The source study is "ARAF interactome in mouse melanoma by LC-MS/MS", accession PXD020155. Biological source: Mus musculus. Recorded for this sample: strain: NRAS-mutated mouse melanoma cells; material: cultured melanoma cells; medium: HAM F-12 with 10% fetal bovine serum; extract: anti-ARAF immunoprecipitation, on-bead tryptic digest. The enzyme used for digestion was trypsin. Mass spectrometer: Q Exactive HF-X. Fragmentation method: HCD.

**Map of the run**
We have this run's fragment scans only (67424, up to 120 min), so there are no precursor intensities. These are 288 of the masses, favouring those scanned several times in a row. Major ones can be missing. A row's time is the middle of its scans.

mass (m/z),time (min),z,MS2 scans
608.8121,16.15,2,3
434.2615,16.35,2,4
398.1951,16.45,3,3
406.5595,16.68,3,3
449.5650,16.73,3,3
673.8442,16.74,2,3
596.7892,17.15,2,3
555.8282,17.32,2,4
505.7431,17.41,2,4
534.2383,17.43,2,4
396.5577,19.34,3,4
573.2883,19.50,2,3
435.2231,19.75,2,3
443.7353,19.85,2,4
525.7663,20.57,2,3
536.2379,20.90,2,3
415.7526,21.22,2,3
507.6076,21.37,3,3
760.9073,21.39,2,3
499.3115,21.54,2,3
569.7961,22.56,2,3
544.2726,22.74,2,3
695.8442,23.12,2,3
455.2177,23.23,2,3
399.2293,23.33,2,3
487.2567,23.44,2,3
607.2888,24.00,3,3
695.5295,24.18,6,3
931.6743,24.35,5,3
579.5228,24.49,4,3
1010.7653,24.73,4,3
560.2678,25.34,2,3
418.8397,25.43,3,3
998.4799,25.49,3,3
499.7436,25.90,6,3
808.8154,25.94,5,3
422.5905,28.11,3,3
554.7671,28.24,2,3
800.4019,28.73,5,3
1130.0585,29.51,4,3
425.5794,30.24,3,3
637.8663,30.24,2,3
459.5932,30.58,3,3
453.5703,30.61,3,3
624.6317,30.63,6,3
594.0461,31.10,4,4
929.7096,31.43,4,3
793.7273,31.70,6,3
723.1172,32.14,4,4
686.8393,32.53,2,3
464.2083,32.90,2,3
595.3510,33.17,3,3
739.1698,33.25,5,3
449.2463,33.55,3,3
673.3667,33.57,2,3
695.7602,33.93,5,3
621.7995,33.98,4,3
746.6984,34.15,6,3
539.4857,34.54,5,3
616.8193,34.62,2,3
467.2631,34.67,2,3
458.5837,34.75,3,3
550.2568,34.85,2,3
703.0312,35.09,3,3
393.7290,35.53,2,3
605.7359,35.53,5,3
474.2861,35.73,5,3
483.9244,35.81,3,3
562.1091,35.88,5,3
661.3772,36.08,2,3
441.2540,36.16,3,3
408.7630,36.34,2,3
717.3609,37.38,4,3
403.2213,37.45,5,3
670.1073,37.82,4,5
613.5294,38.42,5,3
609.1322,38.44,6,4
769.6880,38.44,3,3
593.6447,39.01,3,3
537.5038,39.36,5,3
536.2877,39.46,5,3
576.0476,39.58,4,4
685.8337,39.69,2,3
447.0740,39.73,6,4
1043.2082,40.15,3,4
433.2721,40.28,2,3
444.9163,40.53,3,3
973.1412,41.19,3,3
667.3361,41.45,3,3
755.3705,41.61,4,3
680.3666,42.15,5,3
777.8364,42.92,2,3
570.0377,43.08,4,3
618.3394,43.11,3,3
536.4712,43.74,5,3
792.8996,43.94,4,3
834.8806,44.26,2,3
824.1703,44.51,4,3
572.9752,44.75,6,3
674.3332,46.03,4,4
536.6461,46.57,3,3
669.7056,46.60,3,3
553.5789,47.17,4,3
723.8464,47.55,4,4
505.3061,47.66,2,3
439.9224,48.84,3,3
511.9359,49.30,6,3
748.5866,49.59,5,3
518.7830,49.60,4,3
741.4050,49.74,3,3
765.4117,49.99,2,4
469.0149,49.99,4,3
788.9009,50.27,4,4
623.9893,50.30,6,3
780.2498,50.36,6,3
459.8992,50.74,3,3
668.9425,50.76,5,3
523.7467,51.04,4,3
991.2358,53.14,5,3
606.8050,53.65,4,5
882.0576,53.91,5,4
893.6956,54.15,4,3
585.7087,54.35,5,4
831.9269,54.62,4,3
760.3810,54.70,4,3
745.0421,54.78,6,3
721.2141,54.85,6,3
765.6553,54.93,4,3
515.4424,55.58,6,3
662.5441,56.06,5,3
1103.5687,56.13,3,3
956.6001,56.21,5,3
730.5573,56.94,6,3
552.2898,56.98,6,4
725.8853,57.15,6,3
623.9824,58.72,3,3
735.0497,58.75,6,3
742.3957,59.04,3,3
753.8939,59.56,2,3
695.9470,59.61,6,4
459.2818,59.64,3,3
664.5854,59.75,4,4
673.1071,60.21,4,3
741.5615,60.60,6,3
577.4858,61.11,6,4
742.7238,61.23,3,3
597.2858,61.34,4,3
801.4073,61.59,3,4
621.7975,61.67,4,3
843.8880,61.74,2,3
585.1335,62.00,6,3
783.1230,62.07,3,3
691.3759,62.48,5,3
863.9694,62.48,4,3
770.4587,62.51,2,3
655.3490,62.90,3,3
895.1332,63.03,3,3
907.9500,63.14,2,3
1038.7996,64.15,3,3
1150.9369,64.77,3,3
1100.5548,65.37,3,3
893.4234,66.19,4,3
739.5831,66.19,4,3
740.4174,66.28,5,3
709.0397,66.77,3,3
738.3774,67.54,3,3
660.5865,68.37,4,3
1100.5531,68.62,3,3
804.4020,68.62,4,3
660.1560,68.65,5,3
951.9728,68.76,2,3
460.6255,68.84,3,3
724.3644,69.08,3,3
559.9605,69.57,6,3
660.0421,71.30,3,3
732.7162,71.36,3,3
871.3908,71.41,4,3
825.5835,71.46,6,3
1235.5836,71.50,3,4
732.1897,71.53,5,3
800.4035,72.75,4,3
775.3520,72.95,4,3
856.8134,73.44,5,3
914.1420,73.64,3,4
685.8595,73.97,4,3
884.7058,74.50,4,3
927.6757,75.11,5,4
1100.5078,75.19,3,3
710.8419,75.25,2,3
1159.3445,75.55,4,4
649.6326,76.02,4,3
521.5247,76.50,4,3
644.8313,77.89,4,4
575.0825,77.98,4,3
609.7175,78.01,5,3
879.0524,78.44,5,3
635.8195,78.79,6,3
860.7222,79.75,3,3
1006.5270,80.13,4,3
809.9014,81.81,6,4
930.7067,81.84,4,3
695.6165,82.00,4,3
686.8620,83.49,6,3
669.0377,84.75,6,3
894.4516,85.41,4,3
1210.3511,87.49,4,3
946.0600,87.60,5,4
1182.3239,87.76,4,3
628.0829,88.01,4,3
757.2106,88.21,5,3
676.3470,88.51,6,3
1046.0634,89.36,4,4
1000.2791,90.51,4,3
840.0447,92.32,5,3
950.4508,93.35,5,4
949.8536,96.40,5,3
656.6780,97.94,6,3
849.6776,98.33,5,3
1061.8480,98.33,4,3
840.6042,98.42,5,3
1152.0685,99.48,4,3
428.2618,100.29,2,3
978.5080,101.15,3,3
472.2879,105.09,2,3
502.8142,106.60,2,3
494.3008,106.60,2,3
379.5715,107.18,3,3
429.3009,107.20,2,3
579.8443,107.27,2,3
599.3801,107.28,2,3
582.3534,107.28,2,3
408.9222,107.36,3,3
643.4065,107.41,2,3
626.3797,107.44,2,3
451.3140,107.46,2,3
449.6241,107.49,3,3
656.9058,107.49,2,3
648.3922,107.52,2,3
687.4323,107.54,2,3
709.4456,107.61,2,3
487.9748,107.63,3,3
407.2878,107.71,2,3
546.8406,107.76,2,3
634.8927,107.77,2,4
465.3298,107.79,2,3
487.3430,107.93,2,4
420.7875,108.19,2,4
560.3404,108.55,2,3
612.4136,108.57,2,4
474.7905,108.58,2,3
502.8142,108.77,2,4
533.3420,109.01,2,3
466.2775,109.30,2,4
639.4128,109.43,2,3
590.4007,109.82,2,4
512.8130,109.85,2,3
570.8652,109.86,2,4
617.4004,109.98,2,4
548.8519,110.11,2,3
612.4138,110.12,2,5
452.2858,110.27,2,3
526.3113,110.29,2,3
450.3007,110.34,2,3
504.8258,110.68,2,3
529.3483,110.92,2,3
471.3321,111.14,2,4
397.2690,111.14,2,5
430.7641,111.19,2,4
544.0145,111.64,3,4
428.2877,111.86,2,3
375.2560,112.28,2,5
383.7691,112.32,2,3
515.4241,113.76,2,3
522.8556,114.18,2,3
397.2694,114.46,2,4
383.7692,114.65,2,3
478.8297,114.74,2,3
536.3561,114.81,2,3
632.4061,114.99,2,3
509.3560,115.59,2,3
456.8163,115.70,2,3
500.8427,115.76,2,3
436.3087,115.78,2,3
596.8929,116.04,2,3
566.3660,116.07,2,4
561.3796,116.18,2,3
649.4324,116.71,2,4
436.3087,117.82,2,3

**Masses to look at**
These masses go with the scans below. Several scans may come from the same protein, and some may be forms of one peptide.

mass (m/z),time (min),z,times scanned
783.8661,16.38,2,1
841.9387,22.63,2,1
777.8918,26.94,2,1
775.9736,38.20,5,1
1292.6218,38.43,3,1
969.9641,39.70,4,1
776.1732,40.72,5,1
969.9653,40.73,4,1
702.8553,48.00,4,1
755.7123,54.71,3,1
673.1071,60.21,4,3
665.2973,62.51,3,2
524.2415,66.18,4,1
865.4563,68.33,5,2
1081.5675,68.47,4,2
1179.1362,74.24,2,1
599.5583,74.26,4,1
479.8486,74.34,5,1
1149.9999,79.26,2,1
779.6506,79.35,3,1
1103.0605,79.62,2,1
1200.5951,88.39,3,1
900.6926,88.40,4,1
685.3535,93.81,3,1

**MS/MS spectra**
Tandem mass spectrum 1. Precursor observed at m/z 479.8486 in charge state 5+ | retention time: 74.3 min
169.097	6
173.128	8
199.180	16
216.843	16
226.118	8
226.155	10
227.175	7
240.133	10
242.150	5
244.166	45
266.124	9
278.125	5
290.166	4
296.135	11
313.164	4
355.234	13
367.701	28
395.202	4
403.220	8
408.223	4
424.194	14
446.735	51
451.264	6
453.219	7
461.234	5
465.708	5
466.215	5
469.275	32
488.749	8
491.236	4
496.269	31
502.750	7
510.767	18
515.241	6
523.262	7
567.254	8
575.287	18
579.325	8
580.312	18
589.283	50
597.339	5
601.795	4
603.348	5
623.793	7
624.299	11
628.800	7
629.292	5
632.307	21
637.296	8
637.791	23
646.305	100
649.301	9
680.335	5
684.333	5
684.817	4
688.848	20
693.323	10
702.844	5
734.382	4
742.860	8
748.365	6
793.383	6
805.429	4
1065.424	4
Assigned peaks: {"446.735": "y8++", "244.166": "y2", "469.275": "y4", "496.269": "y9++", "367.701": "y6++", "580.312": "y5-NH3", "199.180": "a2", "424.194": "int SAHQ", "355.234": "b3", "296.135": "int SAH", "693.323": "y12++", "226.155": "y2-H2O", "403.220": "y7++", "742.860": "y13++", "227.175": "b2", "793.383": "y14++", "451.264": "y4-H2O", "597.339": "y5", "278.125": "int SAH-H2O", "684.817": "y12-NH3++", "491.236": "int HQPQ", "395.202": "int VSAH", "805.429": "y7"}
Match: LLQLPNMTVENIVSAHQPQPK plus a calcium ion in place of two protons (+37.947 Da), site not determined [0.90]

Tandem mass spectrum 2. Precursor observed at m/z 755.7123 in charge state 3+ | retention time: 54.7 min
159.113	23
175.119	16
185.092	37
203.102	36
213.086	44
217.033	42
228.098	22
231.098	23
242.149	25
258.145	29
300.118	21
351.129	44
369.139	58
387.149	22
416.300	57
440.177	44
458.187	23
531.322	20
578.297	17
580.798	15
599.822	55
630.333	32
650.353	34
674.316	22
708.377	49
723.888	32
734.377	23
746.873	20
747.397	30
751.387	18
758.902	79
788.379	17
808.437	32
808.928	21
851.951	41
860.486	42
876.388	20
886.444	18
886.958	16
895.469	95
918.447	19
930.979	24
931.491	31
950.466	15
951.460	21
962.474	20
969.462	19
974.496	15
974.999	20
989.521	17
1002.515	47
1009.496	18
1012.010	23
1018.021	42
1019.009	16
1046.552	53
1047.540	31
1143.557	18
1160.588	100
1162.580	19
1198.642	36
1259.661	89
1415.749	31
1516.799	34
Assigned peaks: {"1160.588": "y10", "895.469": "y17++", "1259.661": "y11", "758.902": "y14++", "416.300": "y3", "1046.552": "y9", "708.377": "y13++", "213.086": "b2-H2O", "860.486": "y7", "1018.021": "y20++", "851.951": "y16++", "203.102": "a2", "1516.799": "y14", "808.437": "y15++", "630.333": "y11++", "1415.749": "y13", "258.145": "int VTG", "930.979": "y18++", "458.187": "b5-H2O", "231.098": "b2", "387.149": "b4-H2O", "300.118": "b3-H2O", "974.999": "y19++ 13C", "531.322": "y4", "1143.557": "y10-NH3", "1009.496": "y20-NH3++", "989.521": "y8", "886.958": "y17-NH3++", "974.496": "y19++", "580.798": "y10++"}
Match: ETSSASSVTGVVNGESLEDIRK [0.99]

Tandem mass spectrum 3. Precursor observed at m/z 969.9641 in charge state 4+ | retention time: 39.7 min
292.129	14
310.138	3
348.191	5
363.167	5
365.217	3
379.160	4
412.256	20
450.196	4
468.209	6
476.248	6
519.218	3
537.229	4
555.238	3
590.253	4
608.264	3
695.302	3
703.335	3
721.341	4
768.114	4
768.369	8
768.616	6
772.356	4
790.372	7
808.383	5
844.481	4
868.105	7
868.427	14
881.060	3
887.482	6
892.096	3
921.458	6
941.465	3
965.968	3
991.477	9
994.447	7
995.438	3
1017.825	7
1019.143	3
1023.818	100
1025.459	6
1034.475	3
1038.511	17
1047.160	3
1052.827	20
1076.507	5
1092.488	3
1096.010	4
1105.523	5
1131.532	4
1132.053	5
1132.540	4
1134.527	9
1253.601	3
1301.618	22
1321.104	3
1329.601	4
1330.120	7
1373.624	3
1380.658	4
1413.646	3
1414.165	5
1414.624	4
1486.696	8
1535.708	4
Assigned peaks: {"1023.818": "y32+++", "1301.618": "y27++", "412.256": "y4", "1052.827": "y33+++", "1038.511": "y21++", "292.129": "int YQ", "1134.527": "y36+++", "991.477": "y31+++", "1486.696": "y31++", "868.105": "y27+++", "790.372": "b8-H2O", "476.248": "b4", "887.482": "y9", "348.191": "b3", "1076.507": "y34+++", "1105.523": "y35+++", "808.383": "b8", "1329.601": "b28-NH3++", "1096.010": "y22++", "450.196": "int AYQS", "1380.658": "y29++", "1131.532": "y23++", "379.160": "int YQS", "721.341": "b7", "941.465": "y19++", "365.217": "int VPAP", "703.335": "b7-H2O", "310.138": "int PPD"}
Match: IAYQSSASPPDSAPGSVAN[Deamidated]GHGGGRSQHTVDTTSSVPAPK [0.90]

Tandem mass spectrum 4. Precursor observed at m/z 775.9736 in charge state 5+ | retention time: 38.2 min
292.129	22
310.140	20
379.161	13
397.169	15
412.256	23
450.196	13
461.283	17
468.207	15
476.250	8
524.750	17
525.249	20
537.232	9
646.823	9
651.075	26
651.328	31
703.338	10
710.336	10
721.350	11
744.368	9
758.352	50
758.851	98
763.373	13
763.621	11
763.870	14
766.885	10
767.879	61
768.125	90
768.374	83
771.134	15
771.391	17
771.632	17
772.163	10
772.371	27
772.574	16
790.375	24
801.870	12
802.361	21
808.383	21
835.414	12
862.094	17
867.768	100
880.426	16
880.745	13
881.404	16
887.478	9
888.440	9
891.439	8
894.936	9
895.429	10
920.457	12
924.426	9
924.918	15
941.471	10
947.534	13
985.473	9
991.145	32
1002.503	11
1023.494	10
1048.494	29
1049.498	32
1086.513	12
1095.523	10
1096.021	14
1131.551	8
Against scan 3, the neutral mass is about 1.00 Da lighter. The peaks in common include that scan's b4, b7, b8, y4, y9 and y19++. Shifted by that mass, divided by the ion's charge: scan 3's y22++ to 1095.523, y27+++ to 867.768, y31+++ to 991.145, y32+++ to 1023.494.
Assigned peaks: {"867.768": "y27+++", "991.145": "y31+++", "772.371": "prec-H2O^5", "790.375": "b8-H2O", "412.256": "y4", "808.383": "b8", "310.140": "int PPD", "772.574": "prec-NH3^5", "397.169": "int SPPD", "468.207": "int PPDSA", "1096.021": "y22++ 13C", "379.161": "int YQS", "450.196": "int AYQS", "920.457": "y29+++", "835.414": "y26+++", "1086.513": "y22-H2O++", "721.350": "b7", "1002.503": "b10", "941.471": "y19++", "703.338": "b7-H2O", "1095.523": "y22++", "1023.494": "y32+++", "985.473": "b10-NH3", "887.478": "y9", "891.439": "y28+++", "476.250": "b4"}
Match: IAYQSSASPPDSAPGSVANGHGGGRSQHTVDTTSSVPAPK [0.90]

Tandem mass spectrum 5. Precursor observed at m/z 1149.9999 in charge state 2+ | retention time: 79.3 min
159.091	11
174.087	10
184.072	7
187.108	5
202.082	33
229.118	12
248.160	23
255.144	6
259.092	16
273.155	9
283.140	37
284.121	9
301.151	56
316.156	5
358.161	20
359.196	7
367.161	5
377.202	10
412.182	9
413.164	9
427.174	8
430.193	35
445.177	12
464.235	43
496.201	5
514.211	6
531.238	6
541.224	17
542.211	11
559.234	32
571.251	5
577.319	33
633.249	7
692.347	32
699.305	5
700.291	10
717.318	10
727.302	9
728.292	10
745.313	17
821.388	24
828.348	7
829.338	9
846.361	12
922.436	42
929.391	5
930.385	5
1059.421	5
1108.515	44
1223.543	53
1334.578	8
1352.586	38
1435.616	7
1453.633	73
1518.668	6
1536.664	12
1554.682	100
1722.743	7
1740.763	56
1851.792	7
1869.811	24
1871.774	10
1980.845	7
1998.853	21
Assigned peaks: {"1554.682": "y13", "1453.633": "y12", "301.151": "b3", "1740.763": "y14", "1223.543": "y10", "1108.515": "y9", "464.235": "y4", "922.436": "y8", "1352.586": "y11", "283.140": "b3-H2O", "430.193": "b4", "577.319": "y5", "202.082": "b2", "559.234": "b5", "692.347": "y6", "821.388": "y7", "1869.811": "y15", "248.160": "y2", "1998.853": "y16", "358.161": "int VEE", "541.224": "b5-H2O", "745.313": "b6", "259.092": "int EE", "229.118": "int VE", "1536.664": "y13-H2O", "846.361": "b7", "159.091": "imm(W)", "542.211": "b5-NH3", "174.087": "a2", "728.292": "b6-NH3", "717.318": "a6", "377.202": "y3", "727.302": "b6-H2O", "273.155": "a3", "829.338": "b7-NH3", "284.121": "b3-NH3", "412.182": "b4-H2O", "413.164": "b4-NH3", "1334.578": "y11-H2O", "1435.616": "y12-H2O", "1722.743": "y14-H2O", "1851.792": "y15-H2O", "1980.845": "y16-H2O", "828.348": "b7-H2O", "359.196": "y3-H2O", "184.072": "b2-H2O", "531.238": "a5", "1059.421": "b9-NH3", "187.108": "int SV", "930.385": "b8-NH3", "929.391": "b8-H2O"}
Match: NSVEEWTTEDWTEDLSETK [0.99]

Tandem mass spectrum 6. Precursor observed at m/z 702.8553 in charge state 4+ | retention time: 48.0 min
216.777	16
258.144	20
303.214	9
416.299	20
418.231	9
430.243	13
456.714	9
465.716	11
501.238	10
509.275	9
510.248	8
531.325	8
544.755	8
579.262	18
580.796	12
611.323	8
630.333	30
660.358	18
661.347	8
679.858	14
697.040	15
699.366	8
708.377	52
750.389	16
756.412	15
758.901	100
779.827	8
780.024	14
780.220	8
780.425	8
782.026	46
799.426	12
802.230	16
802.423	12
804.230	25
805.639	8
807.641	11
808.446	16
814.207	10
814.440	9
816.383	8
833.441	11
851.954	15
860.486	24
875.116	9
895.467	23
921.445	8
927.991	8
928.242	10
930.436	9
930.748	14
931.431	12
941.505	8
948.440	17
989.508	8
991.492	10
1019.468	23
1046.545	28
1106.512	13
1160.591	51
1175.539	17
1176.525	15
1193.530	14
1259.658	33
Compared with scan 2, the neutral mass is about 543.28 Da heavier. Shared peaks include scan 2's y10++, y11, y11++, y13++, y14++, y15++, y16++ and y17++.
Assigned peaks: {"758.901": "y14++", "708.377": "y13++", "1160.591": "y10", "1259.658": "y11", "630.333": "y11++", "1046.545": "y9", "860.486": "y7", "1019.468": "b10", "895.467": "y17++", "258.144": "int VTG", "416.299": "y3", "660.358": "y5", "1175.539": "b12-H2O", "948.440": "b9", "808.446": "y15++", "750.389": "y14-NH3++", "756.412": "y6-NH3", "1176.525": "b12-NH3", "851.954": "y16++", "1193.530": "b12", "679.858": "y12++", "430.243": "int ATTR", "1106.512": "b11", "580.796": "y10++", "799.426": "y15-H2O++", "465.716": "b9-H2O++", "501.238": "b10-H2O++", "930.436": "b9-H2O", "875.116": "y25+++", "303.214": "y2", "699.366": "y13-H2O++", "544.755": "b11-H2O++", "510.248": "b10++", "531.325": "y4", "816.383": "b17-NH3++"}
Match: NATTRETSSASSVTGVVNGESLEDIRK [0.99]

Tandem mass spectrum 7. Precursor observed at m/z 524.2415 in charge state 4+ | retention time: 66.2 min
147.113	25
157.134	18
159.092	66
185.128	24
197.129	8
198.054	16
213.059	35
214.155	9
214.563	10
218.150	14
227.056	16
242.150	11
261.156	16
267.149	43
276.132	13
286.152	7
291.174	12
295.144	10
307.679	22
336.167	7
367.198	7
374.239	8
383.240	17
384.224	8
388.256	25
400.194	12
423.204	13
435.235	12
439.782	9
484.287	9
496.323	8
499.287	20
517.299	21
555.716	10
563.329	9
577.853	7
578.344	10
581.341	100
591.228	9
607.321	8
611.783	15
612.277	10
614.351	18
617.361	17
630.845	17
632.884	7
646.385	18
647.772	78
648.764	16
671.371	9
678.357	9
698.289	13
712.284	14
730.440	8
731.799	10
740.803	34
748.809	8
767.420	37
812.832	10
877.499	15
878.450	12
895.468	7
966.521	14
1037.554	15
Assigned peaks: {"159.092": "imm(W)", "388.256": "y4", "147.113": "y1", "185.128": "b2", "307.679": "y6++", "517.299": "y5", "499.287": "y5-H2O", "614.351": "y6", "157.134": "a2", "218.150": "y2", "242.150": "int GLA", "671.371": "y7"}
Match: LAVWEAAQNGTDEGPEGLAK and a calcium ion in place of two protons (+37.947 Da), position not fixed by the fragments [0.40]; alternatively another sequence or form [0.60]

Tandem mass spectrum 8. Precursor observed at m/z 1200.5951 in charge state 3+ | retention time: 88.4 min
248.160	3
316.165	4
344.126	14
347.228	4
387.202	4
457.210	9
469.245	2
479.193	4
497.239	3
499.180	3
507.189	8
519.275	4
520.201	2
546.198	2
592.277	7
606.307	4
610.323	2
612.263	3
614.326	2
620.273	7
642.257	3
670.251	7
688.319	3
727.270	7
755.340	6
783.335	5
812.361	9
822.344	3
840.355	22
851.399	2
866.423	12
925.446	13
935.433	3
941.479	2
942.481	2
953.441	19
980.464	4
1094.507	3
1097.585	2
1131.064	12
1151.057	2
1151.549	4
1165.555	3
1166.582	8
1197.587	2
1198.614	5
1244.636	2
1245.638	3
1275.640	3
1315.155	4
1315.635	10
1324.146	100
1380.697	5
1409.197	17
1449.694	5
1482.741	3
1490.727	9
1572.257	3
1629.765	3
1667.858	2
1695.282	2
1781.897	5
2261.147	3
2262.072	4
Assigned peaks: {"1324.146": "y26++", "840.355": "b7", "953.441": "b8", "1409.197": "y28++", "344.126": "int PMD", "925.446": "a8", "866.423": "y8", "1131.064": "y22++", "1315.635": "y26-NH3++", "1490.727": "y29++", "457.210": "b4", "812.361": "a7", "1166.582": "y23++", "507.189": "int PMDY", "620.273": "b5", "592.277": "a5", "670.251": "int PMDYY", "727.270": "int PMDYYG", "755.340": "a6", "783.335": "b6", "1449.694": "y14", "1380.697": "y27++", "606.307": "y6", "519.275": "y5", "347.228": "y3", "1315.155": "y26-H2O++", "316.165": "int PFA", "980.464": "y9", "387.202": "int PFAA", "935.433": "b8-H2O", "1165.555": "y11", "1572.257": "y30++", "1094.507": "y10", "822.344": "b7-H2O", "248.160": "y2", "1629.765": "y31++", "688.319": "y13-NH3++", "1275.640": "y25++", "499.180": "int DYYG", "497.239": "int YYGI", "1695.282": "y32++", "520.201": "int PYSGD"}
Match: LPMDYYGIPFAAPTALASRDGNLANNPYSGDVTK [0.90]

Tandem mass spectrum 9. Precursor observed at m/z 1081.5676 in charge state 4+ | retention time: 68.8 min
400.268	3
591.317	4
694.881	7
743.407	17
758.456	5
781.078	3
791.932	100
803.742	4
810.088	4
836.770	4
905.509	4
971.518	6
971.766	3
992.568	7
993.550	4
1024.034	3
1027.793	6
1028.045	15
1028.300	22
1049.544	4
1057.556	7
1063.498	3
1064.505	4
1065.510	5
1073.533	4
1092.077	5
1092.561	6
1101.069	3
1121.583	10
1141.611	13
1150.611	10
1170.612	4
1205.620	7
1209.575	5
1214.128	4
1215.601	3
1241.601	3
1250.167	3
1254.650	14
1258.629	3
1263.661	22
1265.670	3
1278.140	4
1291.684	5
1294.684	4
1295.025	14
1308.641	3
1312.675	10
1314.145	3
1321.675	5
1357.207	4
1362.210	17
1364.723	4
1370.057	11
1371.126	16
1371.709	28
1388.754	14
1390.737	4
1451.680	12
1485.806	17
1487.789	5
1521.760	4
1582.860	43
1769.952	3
Assigned peaks: {"791.932": "y15++", "1582.860": "y15", "1371.709": "y13-NH3", "1263.661": "b12", "1028.300": "y38++++ 13C2", "743.407": "y14++", "1362.210": "b25-H2O++", "1485.806": "y14", "1028.045": "y38++++ 13C", "1295.025": "y36+++ 13C", "1388.754": "y13", "1370.057": "y38+++", "1312.675": "b24-H2O++", "1121.583": "y10", "992.568": "y9", "694.881": "y13++", "1027.793": "y38++++", "758.456": "y7", "1291.684": "y12", "1321.675": "b24++", "1278.140": "b23++", "1294.684": "y36+++", "591.317": "int PPPGLE", "905.509": "y8", "400.268": "y3"}
Match: SQPEPSPVLSQLSQRQQHQTQAVSVPPPGLESFSSLAKPR [0.90]

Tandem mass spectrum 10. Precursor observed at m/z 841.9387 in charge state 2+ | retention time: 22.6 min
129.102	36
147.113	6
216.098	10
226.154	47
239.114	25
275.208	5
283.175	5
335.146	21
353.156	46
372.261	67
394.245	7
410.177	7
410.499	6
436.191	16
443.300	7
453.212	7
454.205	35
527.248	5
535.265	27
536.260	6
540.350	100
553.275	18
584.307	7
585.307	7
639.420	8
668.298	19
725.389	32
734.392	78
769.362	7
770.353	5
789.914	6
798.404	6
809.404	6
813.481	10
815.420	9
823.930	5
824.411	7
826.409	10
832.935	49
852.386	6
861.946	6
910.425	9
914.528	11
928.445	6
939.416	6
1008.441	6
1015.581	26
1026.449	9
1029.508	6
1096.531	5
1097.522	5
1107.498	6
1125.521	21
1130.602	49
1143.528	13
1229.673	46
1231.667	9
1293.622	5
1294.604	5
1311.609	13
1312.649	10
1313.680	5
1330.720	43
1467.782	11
Assigned peaks: {"540.350": "y5", "734.392": "y14++", "372.261": "y3", "1130.602": "y11", "832.935": "prec-H2O++", "226.154": "int PK", "353.156": "b3", "1229.673": "y12", "1330.720": "y13", "129.102": "y1-H2O", "454.205": "b4", "725.389": "y14-H2O++", "535.265": "b5-H2O", "1015.581": "y10", "239.114": "int HT", "1125.521": "b11-H2O", "335.146": "b3-H2O", "668.298": "b6", "553.275": "b5", "436.191": "b4-H2O", "1143.528": "b11", "1311.609": "b13", "1467.782": "y14", "914.528": "y9", "216.098": "b2", "813.481": "y8", "1026.449": "b10-H2O", "639.420": "y6", "394.245": "int PAPK", "453.212": "int HTVD", "443.300": "y4", "789.914": "y15-NH3++", "852.386": "b8-H2O", "939.416": "b9-H2O", "147.113": "y1", "1293.622": "b13-H2O", "275.208": "y2", "1313.680": "y13-NH3", "1294.604": "b13-NH3"}
Match: SQHTVDTTSSVPAPKK [0.99]

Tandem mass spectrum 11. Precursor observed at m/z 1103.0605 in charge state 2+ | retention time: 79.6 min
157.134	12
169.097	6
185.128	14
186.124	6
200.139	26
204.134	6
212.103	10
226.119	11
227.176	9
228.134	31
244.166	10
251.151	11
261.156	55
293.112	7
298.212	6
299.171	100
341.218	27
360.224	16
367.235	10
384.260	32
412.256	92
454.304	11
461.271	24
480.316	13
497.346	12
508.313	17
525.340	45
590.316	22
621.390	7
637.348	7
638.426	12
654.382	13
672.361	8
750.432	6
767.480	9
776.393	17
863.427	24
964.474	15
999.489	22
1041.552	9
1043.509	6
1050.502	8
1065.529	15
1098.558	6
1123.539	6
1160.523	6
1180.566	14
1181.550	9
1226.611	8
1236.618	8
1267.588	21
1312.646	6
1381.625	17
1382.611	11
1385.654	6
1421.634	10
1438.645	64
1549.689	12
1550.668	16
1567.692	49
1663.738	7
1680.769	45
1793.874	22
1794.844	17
Assigned peaks: {"299.171": "b3", "412.256": "b4", "1438.645": "y14", "261.156": "y3", "1567.692": "y15", "1680.769": "y16", "525.340": "b5", "384.260": "a4", "228.134": "int IN", "341.218": "int INI", "200.139": "int IN-CO", "461.271": "y5", "863.427": "y8", "1793.874": "y17", "590.316": "y6", "1267.588": "y12", "508.313": "b5-NH3", "776.393": "y7", "1381.625": "y13", "1550.668": "y15-NH3", "360.224": "y4", "1065.529": "y10", "964.474": "y9", "185.128": "b2", "497.346": "a5", "638.426": "b6", "1549.689": "y15-H2O", "157.134": "a2", "454.304": "int INIL", "1421.634": "y14-NH3", "227.176": "int IL", "1663.738": "y16-NH3", "621.390": "b6-NH3", "204.134": "y2", "186.124": "y2-H2O", "750.432": "b7-NH3"}
Match: AINILLEGNSDTTSWETVGGK [0.99]

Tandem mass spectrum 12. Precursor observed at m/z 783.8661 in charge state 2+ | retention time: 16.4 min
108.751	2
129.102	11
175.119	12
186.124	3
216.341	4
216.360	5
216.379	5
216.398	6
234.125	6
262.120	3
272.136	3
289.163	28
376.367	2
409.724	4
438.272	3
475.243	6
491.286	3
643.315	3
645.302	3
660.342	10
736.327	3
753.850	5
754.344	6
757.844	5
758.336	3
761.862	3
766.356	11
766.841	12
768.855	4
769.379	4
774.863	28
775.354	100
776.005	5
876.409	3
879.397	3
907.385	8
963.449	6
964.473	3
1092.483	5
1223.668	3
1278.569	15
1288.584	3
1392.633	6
Assigned peaks: {"775.354": "prec-NH3++", "289.163": "y2", "774.863": "prec-H2O++", "1278.569": "b11", "175.119": "y1", "660.342": "y5", "907.385": "b8", "1392.633": "b12", "234.125": "a2", "475.243": "b4", "963.449": "y8", "1092.483": "y9", "1288.584": "y11-NH3", "262.120": "b2", "272.136": "y2-NH3", "879.397": "a8", "876.409": "y7", "643.315": "y5-NH3"}
Match: NFGRESSENKENR [0.99]

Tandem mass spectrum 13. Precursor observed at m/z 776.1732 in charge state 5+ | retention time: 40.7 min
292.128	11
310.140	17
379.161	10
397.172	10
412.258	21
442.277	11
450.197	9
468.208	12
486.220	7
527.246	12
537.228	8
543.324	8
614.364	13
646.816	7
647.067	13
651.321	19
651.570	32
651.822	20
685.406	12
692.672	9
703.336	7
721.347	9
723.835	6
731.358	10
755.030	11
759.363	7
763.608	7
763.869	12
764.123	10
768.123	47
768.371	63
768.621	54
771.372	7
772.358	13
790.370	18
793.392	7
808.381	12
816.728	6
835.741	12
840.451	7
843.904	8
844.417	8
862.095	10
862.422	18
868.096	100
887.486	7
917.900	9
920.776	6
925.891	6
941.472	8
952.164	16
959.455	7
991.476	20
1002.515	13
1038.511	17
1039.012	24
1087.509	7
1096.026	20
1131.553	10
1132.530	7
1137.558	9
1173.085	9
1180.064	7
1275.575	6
Same neutral mass as scan 3, in a different charge state. Recurring here: that scan's y4, y9, y19++, y21++, y22++, y23++, y27+++ and y31+++.
Assigned peaks: {"868.096": "y27+++", "1039.012": "y21++ 13C", "412.258": "y4", "991.476": "y31+++", "1096.026": "y22++", "790.370": "b8-H2O", "310.140": "int PPD", "1038.511": "y21++", "1002.515": "y10", "808.381": "b8", "835.741": "y26+++", "527.246": "int PGSVAN[Deamidated]", "468.208": "int PPDSA", "379.161": "int YQS", "397.172": "int SPPD", "1131.553": "y23++", "450.197": "int AYQS", "692.672": "y21+++", "721.347": "b7", "941.472": "y19++", "703.336": "b7-H2O", "887.486": "y9", "1087.509": "y22-NH3++", "1275.575": "b13", "816.728": "y25+++", "920.776": "y29+++"}
Match: IAYQSSASPPDSAPGSVAN[Deamidated]GHGGGRSQHTVDTTSSVPAPK [0.85]; alternatively another sequence or form [0.15]

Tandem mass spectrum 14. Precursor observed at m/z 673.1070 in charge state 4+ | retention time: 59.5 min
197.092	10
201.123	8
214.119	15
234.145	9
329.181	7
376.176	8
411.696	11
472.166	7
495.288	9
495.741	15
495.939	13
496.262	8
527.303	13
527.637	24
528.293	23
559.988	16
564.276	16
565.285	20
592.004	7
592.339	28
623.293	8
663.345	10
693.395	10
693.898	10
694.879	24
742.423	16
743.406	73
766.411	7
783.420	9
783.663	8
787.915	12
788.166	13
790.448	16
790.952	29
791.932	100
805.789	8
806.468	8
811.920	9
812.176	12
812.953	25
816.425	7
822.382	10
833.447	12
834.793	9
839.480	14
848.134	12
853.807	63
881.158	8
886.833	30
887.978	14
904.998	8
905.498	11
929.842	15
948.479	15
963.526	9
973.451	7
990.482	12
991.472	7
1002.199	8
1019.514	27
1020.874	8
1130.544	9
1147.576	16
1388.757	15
Against scan 9, the neutral mass is about 1633.84 Da lighter. The peaks in common include that scan's y13, y13++, y14++ and y15++.
Assigned peaks: {"791.932": "y15++", "743.406": "y14++", "694.879": "y13++", "528.293": "y15+++", "495.741": "b9-H2O++", "1388.757": "y13", "495.939": "y14+++", "990.482": "b9-H2O", "411.696": "b7++", "822.382": "b7", "783.420": "y15-NH3++", "623.293": "b5", "376.176": "b6++"}
Match: QQHQTQAVSVPPPGLESFSSLAKPR [0.90]

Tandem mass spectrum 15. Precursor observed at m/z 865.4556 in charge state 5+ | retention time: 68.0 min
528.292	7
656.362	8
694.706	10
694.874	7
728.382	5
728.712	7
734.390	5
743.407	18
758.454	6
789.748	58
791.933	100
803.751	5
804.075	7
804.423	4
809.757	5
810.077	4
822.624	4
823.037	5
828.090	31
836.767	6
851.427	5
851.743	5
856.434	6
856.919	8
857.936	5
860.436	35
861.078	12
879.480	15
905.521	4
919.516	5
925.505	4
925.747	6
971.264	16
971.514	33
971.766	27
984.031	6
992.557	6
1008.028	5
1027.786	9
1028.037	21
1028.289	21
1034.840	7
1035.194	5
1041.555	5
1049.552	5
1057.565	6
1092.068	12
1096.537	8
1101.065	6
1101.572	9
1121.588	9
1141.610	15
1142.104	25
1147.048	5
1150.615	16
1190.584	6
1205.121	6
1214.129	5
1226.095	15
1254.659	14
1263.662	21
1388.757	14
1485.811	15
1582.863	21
Same neutral mass as scan 9, in a different charge state. Shared peaks include scan 9's y8, y9, y10, y13, y14, y14++, y15 and y15++.
Assigned peaks: {"791.933": "y15++", "1582.863": "y15", "1263.662": "b12", "743.407": "y14++", "1485.811": "y14", "1388.757": "y13", "1121.588": "y10", "528.292": "y15+++", "758.454": "y7", "992.557": "y9", "905.521": "y8"}
Match: SQPEPSPVLSQLSQRQQHQTQAVSVPPPGLESFSSLAKPR [0.60]; alternatively another sequence or form [0.40]

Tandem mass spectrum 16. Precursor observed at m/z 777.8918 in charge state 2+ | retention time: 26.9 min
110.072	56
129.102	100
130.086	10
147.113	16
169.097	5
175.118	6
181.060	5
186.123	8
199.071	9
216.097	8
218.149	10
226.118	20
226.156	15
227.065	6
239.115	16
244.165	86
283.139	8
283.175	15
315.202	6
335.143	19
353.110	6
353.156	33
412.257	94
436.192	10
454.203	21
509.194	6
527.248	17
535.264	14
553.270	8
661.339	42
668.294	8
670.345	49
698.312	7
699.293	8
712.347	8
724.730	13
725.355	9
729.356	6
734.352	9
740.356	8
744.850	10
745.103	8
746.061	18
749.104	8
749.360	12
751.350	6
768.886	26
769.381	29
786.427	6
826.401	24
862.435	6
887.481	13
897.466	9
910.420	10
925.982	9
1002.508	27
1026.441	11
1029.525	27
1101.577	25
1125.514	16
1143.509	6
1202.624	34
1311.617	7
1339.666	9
Compared with scan 10, this peptide measures about 128.09 Da lighter. Recurring here: scan 10's b2, b3, b4, b5, b6, b13 and y1. Moved by the same mass: scan 10's y3 to 244.165 (y2 here), y4 to 315.202 (y3 here), y5 to 412.257 (y4 here), y9 to 786.427 (y8 here), y10 to 887.481 (y9 here).
Assigned peaks: {"129.102": "y1-H2O", "412.257": "y4", "244.165": "y2", "110.072": "imm(H)", "670.345": "y13++", "661.339": "y13-H2O++", "1202.624": "y12", "353.156": "b3", "769.381": "prec-NH3++", "1002.508": "y10", "768.886": "prec-H2O++", "1101.577": "y11", "454.203": "b4", "335.143": "b3-H2O", "1125.514": "b11-H2O", "147.113": "y1", "239.115": "int HT", "226.156": "y2-H2O", "535.264": "b5-H2O", "887.481": "y9", "1026.441": "b10-H2O", "436.192": "b4-H2O", "130.086": "y1-NH3", "199.071": "b2-NH3", "553.270": "b5", "216.097": "b2", "668.294": "b6", "1311.617": "b13", "786.427": "y8", "315.202": "y3", "169.097": "int PA"}
Match: SQHTVDTTSSVPAPK [0.99]

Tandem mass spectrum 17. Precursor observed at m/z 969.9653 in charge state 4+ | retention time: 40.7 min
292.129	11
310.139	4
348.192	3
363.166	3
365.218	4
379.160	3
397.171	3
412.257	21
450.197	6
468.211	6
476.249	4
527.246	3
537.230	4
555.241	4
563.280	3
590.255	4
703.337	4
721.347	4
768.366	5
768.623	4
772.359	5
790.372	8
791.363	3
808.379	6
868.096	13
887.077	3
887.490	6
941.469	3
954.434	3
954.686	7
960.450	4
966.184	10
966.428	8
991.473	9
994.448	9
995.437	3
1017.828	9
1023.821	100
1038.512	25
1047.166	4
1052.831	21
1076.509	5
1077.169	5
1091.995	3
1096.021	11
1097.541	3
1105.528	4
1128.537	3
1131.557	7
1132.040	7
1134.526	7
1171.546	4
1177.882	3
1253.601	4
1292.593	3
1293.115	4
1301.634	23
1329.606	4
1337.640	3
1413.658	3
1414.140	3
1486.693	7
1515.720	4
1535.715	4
Same neutral mass as scan 13, in a different charge state and at about the same time. Shared peaks include scan 13's y4, y9, y19++, y21++, y22++, y23++, y27+++ and y31+++.
Assigned peaks: {"1023.821": "y32+++", "1038.512": "y21++", "1301.634": "y27++", "1052.831": "y33+++", "412.257": "y4", "868.096": "y27+++", "292.129": "int YQ", "1096.021": "y22++", "991.473": "y31+++", "790.372": "b8-H2O", "1134.526": "y36+++", "1131.557": "y23++", "1486.693": "y31++", "808.379": "b8", "468.211": "int PPDSA", "450.197": "int AYQS", "887.490": "y9", "1076.509": "y34+++", "1105.528": "y35+++", "365.218": "int VPAP", "476.249": "b4", "703.337": "b7-H2O", "1329.606": "b28-NH3++", "721.347": "b7", "310.139": "int PPD", "1293.115": "y27-NH3++", "379.160": "int YQS", "397.171": "int SPPD", "527.246": "int PGSVAN[Deamidated]", "941.469": "y19++", "791.363": "b8-NH3", "563.280": "b5", "363.166": "int AYQ", "348.192": "b3"}
Match: IAYQSSASPPDSAPGSVAN[Deamidated]GHGGGRSQHTVDTTSSVPAPK [0.90]

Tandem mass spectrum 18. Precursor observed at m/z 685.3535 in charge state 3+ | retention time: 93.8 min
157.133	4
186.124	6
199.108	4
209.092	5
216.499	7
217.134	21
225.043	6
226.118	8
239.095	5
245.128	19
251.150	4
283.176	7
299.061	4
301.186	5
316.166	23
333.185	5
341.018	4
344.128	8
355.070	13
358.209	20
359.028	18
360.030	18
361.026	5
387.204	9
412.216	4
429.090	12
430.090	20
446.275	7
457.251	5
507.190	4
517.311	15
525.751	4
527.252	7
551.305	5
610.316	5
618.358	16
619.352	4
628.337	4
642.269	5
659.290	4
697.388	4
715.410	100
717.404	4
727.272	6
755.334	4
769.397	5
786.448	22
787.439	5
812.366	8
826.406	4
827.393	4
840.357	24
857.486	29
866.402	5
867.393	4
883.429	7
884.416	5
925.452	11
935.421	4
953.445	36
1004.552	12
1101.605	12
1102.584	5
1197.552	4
Relative to scan 8, the neutral mass is about 1545.72 Da lighter. Recurring here: scan 8's b7 and b8. Shifted by that mass, divided by the ion's charge: scan 8's y22++ to 358.209 (y7++ here).
Assigned peaks: {"715.410": "y7", "953.445": "b8", "857.486": "y9", "840.357": "b7", "316.166": "y3-NH3", "786.448": "y8", "358.209": "y7++", "245.128": "y2-NH3", "618.358": "y6", "517.311": "y5", "1004.552": "y10", "1101.605": "y11", "925.452": "a8", "387.204": "int PFAA", "812.366": "a7", "344.128": "int PMD", "446.275": "y4", "727.272": "int PMDYYG", "333.185": "y3", "551.305": "y11++", "507.190": "int PMDY", "199.108": "int PT"}
Match: LPMDYYGIPFAAPTALASR [0.99]

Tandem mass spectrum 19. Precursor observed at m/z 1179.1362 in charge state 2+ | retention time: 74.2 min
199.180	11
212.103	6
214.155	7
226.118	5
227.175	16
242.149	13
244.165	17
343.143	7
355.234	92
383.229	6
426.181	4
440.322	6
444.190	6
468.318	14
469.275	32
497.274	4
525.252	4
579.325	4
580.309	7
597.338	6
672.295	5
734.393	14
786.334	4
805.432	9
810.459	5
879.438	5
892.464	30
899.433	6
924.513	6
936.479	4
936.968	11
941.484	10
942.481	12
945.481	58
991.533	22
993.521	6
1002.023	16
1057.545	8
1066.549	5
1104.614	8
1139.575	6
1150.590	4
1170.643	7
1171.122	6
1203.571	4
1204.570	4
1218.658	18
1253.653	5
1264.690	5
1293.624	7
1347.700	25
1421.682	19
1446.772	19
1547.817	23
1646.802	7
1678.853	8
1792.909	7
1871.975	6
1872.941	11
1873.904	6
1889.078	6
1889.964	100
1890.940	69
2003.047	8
Compared with scan 1, this peptide measures about 37.95 Da lighter. The peaks in common include that scan's b2, b3, y2, y4, y5 and y7.
Assigned peaks: {"1889.964": "y17", "355.234": "b3", "945.481": "y17++", "469.275": "y4", "892.464": "y8", "1347.700": "y12", "1547.817": "y14", "991.533": "y9", "1446.772": "y13", "1218.658": "y11", "244.165": "y2", "227.175": "b2", "1002.023": "y18++", "468.318": "b4", "734.393": "y6", "242.149": "int LQ", "936.968": "y17-NH3++", "1872.941": "y17-NH3", "199.180": "a2", "805.432": "y7", "1104.614": "y10", "2003.047": "y18", "1678.853": "y15", "580.309": "y5-NH3", "1792.909": "y16", "343.143": "int PNM", "214.155": "int LQ-CO", "212.103": "int PN", "444.190": "int PNMT", "597.338": "y5", "993.521": "b18++", "1871.975": "b17-NH3", "440.322": "a4", "226.118": "int QP", "1253.653": "b11", "810.459": "b7", "936.479": "b17-NH3++"}
Match: LLQLPNMTVENIVSAHQPQPK [0.99]

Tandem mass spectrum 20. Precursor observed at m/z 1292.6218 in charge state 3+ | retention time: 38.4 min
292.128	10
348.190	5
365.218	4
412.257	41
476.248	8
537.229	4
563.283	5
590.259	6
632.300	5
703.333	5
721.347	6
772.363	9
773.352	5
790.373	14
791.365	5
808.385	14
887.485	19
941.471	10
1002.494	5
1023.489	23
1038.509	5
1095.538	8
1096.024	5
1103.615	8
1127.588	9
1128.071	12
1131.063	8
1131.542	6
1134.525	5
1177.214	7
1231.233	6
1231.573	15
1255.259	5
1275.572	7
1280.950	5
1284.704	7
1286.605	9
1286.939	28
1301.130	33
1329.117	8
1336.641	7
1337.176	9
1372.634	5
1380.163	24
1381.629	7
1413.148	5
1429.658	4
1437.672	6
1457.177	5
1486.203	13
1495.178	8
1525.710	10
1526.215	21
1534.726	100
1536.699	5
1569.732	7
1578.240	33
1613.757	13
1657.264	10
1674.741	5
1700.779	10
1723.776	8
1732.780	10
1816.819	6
The same neutral mass as scan 4, in a different charge state and at about the same time. The peaks in common include that scan's b4, b7, b8, b10, y4, y9, y19++ and y22++.
Assigned peaks: {"1534.726": "y32++", "412.257": "y4", "1578.240": "y33++", "1301.130": "y27++", "1286.939": "prec-NH3+++", "1380.163": "y29++", "1526.215": "y32-NH3++", "887.485": "y9", "1231.573": "y38+++ 13C", "790.373": "b8-H2O", "808.385": "b8", "1486.203": "y31++", "1613.757": "y34++", "1732.780": "b36++", "292.128": "int YQ", "1525.710": "y32-H2O++", "1657.264": "y35++", "941.471": "y19++", "1700.779": "y36++", "1286.605": "prec-H2O+++", "1329.117": "b28-NH3++", "1095.538": "y22++", "1495.178": "b31++", "1723.776": "b36-H2O++", "1131.063": "y23++", "476.248": "b4", "1275.572": "b13", "1336.641": "y28++", "1569.732": "y33-NH3++", "1816.819": "b38++", "1231.233": "y38+++", "721.347": "b7", "1437.672": "b30++", "563.283": "b5", "1002.494": "b10", "703.333": "b7-H2O", "791.365": "b8-NH3", "1038.509": "y21++", "1536.699": "b32-H2O++", "1372.634": "b14", "632.300": "b6-H2O", "348.190": "b3", "1674.741": "b35-NH3++", "365.218": "int VPAP", "1429.658": "b15"}
Match: IAYQSSASPPDSAPGSVANGHGGGRSQHTVDTTSSVPAPK [0.99]

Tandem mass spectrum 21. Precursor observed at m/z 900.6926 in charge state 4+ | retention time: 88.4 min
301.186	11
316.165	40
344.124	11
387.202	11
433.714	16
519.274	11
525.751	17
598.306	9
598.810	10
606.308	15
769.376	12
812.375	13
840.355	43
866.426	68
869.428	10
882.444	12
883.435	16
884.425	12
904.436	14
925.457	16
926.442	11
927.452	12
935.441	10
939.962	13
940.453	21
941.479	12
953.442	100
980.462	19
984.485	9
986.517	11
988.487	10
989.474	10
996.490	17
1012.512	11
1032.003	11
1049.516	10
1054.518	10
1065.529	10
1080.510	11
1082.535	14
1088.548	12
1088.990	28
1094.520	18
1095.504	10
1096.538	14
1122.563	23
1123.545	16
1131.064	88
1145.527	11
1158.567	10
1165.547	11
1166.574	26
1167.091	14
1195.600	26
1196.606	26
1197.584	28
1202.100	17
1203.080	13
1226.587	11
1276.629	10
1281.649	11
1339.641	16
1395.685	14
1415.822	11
The same neutral mass as scan 8, at another charge and at about the same time. Shared peaks include scan 8's y5, y6, y8, y9, y10, y11, y22++ and y23++.
Assigned peaks: {"953.442": "b8", "1131.064": "y22++", "866.426": "y8", "840.355": "b7", "316.165": "int PFA", "1197.584": "b10", "1166.574": "y23++", "1122.563": "y22-NH3++", "980.462": "y9", "1094.520": "y10", "1202.100": "y24++", "996.490": "y19++", "1339.641": "b12", "433.714": "y8++", "606.308": "y6", "904.436": "y17++", "1082.535": "y21++", "939.962": "y18++", "769.376": "y7", "519.274": "y5", "1032.003": "y20++", "1165.547": "y11", "387.202": "int PFAA", "935.441": "b8-H2O"}
Match: LPMDYYGIPFAAPTALASRDGNLANNPYSGDVTK [0.99]

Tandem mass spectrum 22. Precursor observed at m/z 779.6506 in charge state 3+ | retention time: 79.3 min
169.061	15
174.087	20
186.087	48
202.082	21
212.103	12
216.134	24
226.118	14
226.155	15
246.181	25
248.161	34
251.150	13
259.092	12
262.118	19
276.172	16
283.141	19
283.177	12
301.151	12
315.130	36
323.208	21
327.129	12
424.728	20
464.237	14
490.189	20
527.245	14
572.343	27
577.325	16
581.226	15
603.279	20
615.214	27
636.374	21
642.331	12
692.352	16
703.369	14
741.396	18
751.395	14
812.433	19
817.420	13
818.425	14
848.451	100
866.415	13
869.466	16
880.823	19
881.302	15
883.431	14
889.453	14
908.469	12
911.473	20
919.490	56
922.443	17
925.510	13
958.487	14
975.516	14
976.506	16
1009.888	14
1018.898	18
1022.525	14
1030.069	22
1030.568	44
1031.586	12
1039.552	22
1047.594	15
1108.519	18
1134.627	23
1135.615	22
Assigned peaks: {"248.161": "y2", "202.082": "b2", "174.087": "a2", "603.279": "y10-H2O++", "283.141": "b3-H2O", "1108.519": "y9", "1018.898": "y16++", "922.443": "y8", "577.325": "y5", "692.352": "y6", "464.237": "y4", "1009.888": "y16-H2O++", "301.151": "b3"}
Match: NSVEEWTTEDWTEDLSETK with a calcium ion in place of two protons (+37.947 Da) (unlocalised) [0.40]; alternatively another sequence or form [0.60]

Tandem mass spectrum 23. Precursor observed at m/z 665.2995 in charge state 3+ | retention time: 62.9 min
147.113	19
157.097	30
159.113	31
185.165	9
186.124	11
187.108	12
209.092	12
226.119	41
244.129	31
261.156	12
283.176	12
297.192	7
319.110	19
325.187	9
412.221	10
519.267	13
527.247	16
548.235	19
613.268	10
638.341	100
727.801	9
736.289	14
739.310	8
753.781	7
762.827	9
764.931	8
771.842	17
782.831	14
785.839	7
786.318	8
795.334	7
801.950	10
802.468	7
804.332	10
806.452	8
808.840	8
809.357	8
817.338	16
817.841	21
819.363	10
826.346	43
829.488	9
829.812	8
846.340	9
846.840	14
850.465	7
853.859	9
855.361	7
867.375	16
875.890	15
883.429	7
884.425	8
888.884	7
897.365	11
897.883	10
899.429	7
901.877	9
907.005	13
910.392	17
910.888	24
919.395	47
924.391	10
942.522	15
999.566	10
Assigned peaks: {"919.395": "y18++", "826.346": "y16++", "226.119": "b3-H2O", "244.129": "b3", "157.097": "b2", "910.888": "y18-NH3++", "817.841": "y16-NH3++", "147.113": "y1", "910.392": "y18-H2O++", "817.338": "y16-H2O++", "867.375": "y17-NH3++", "875.890": "y17++", "782.831": "y15++", "261.156": "y2", "412.221": "b5-H2O", "613.268": "y18+++", "325.187": "b4-H2O", "739.310": "y14++", "899.429": "y8"}
Match: GVSVSSGTGLPDMTGSVYNK, carrying a calcium ion in place of two protons (+37.947 Da) at an undetermined site [0.40]; alternatively another sequence or form [0.60]

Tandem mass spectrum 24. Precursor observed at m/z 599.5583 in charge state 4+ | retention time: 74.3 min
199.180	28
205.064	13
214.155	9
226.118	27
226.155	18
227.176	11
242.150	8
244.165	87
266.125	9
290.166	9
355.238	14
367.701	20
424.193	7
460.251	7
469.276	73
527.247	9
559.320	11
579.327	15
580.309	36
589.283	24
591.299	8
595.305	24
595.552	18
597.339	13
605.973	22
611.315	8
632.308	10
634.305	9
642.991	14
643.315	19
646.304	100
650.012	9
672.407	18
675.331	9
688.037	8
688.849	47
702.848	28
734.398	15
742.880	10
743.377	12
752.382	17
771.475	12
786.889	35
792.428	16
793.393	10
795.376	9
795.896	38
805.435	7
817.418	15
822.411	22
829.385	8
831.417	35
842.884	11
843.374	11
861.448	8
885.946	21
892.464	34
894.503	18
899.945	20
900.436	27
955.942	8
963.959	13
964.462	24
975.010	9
Same neutral mass as scan 1, in a different charge state and at about the same time. The peaks in common include scan 1's b2, b3, y2, y4, y5, y6++, y7 and y14++.
Assigned peaks: {"244.165": "y2", "469.276": "y4", "580.309": "y5-NH3", "892.464": "y8", "199.180": "a2", "964.462": "y17++", "595.305": "prec-NH3++++", "367.701": "y6++", "899.945": "b16++", "643.315": "y17+++", "226.155": "y2-H2O", "595.552": "prec-NH3++++ 13C", "734.398": "y6", "355.238": "b3", "963.959": "b17++", "597.339": "y5", "227.176": "b2", "793.393": "y14++", "955.942": "y17-NH3++", "805.435": "y7", "424.193": "int SAHQ"}
Match: LLQLPNMTVENIVSAHQPQPK with a calcium ion in place of two protons (+37.947 Da); the site is not settled [0.90]

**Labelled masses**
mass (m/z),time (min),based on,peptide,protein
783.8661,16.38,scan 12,NFGRESSENKENR,Ubap2
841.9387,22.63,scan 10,SQHTVDTTSSVPAPKK,Ubap2
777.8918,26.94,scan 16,SQHTVDTTSSVPAPK,Ubap2
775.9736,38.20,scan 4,IAYQSSASPPDSAPGSVANGHGGGRSQHTVDTTSSVPAPK,Ubap2
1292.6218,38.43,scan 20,IAYQSSASPPDSAPGSVANGHGGGRSQHTVDTTSSVPAPK,Ubap2
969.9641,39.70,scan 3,IAYQSSASPPDSAPGSVAN[Deamidated]GHGGGRSQHTVDTTSSVPAPK,Ubap2
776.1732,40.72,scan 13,IAYQSSASPPDSAPGSVAN[Deamidated]GHGGGRSQHTVDTTSSVPAPK,Ubap2
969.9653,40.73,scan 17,IAYQSSASPPDSAPGSVAN[Deamidated]GHGGGRSQHTVDTTSSVPAPK,Ubap2
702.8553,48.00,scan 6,NATTRETSSASSVTGVVNGESLEDIRK,Hira
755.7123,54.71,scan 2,ETSSASSVTGVVNGESLEDIRK,Hira
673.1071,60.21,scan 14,QQHQTQAVSVPPPGLESFSSLAKPR,Ubap2
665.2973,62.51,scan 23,"GVSVSSGTGLPDMTGSVYNK and a calcium ion in place of two protons (+37.947 Da), position not fixed by the fragments (only a guess)","Ubap2, if the peptide is right"
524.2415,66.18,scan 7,"LAVWEAAQNGTDEGPEGLAK, carrying a calcium ion in place of two protons (+37.947 Da) at an undetermined site (only a guess)","Ubap2, if the peptide is right"
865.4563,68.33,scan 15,SQPEPSPVLSQLSQRQQHQTQAVSVPPPGLESFSSLAKPR (uncertain),"Ubap2, if the peptide is right"
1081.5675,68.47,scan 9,SQPEPSPVLSQLSQRQQHQTQAVSVPPPGLESFSSLAKPR,Ubap2
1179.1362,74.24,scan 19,LLQLPNMTVENIVSAHQPQPK,Ubap2
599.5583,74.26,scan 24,"LLQLPNMTVENIVSAHQPQPK, carrying a calcium ion in place of two protons (+37.947 Da) at an undetermined site",Ubap2
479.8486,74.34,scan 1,"LLQLPNMTVENIVSAHQPQPK plus a calcium ion in place of two protons (+37.947 Da), site not determined",Ubap2
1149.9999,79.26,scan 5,NSVEEWTTEDWTEDLSETK,Ubap2
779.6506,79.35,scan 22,"NSVEEWTTEDWTEDLSETK plus a calcium ion in place of two protons (+37.947 Da), site not determined (only a guess)","Ubap2, if the peptide is right"
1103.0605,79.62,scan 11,AINILLEGNSDTTSWETVGGK,Ubap2
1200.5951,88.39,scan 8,LPMDYYGIPFAAPTALASRDGNLANNPYSGDVTK,Ubap2
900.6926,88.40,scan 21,LPMDYYGIPFAAPTALASRDGNLANNPYSGDVTK,Ubap2
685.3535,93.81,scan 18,LPMDYYGIPFAAPTALASR,Ubap2

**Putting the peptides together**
- Scans 1, 3, 4, 5, 8, 9, 10, 11, 12, 13, 14, 16, 17, 18, 19, 20, 21 and 24: 11 peptides of Ubiquitin-associated protein 2 (Ubap2, Q91VX2). These scans cover residues 85-105, 108-120, 253-271, 428-467, 481-501, 627-667 and 849-882 of its 1132 residues. Scans 7, 15, 22 and 23 may belong here too.
- Scans 2 and 6: 2 peptides of Protein HIRA (Hira, Q61666). These scans cover residues 417-443 of its 1015 residues.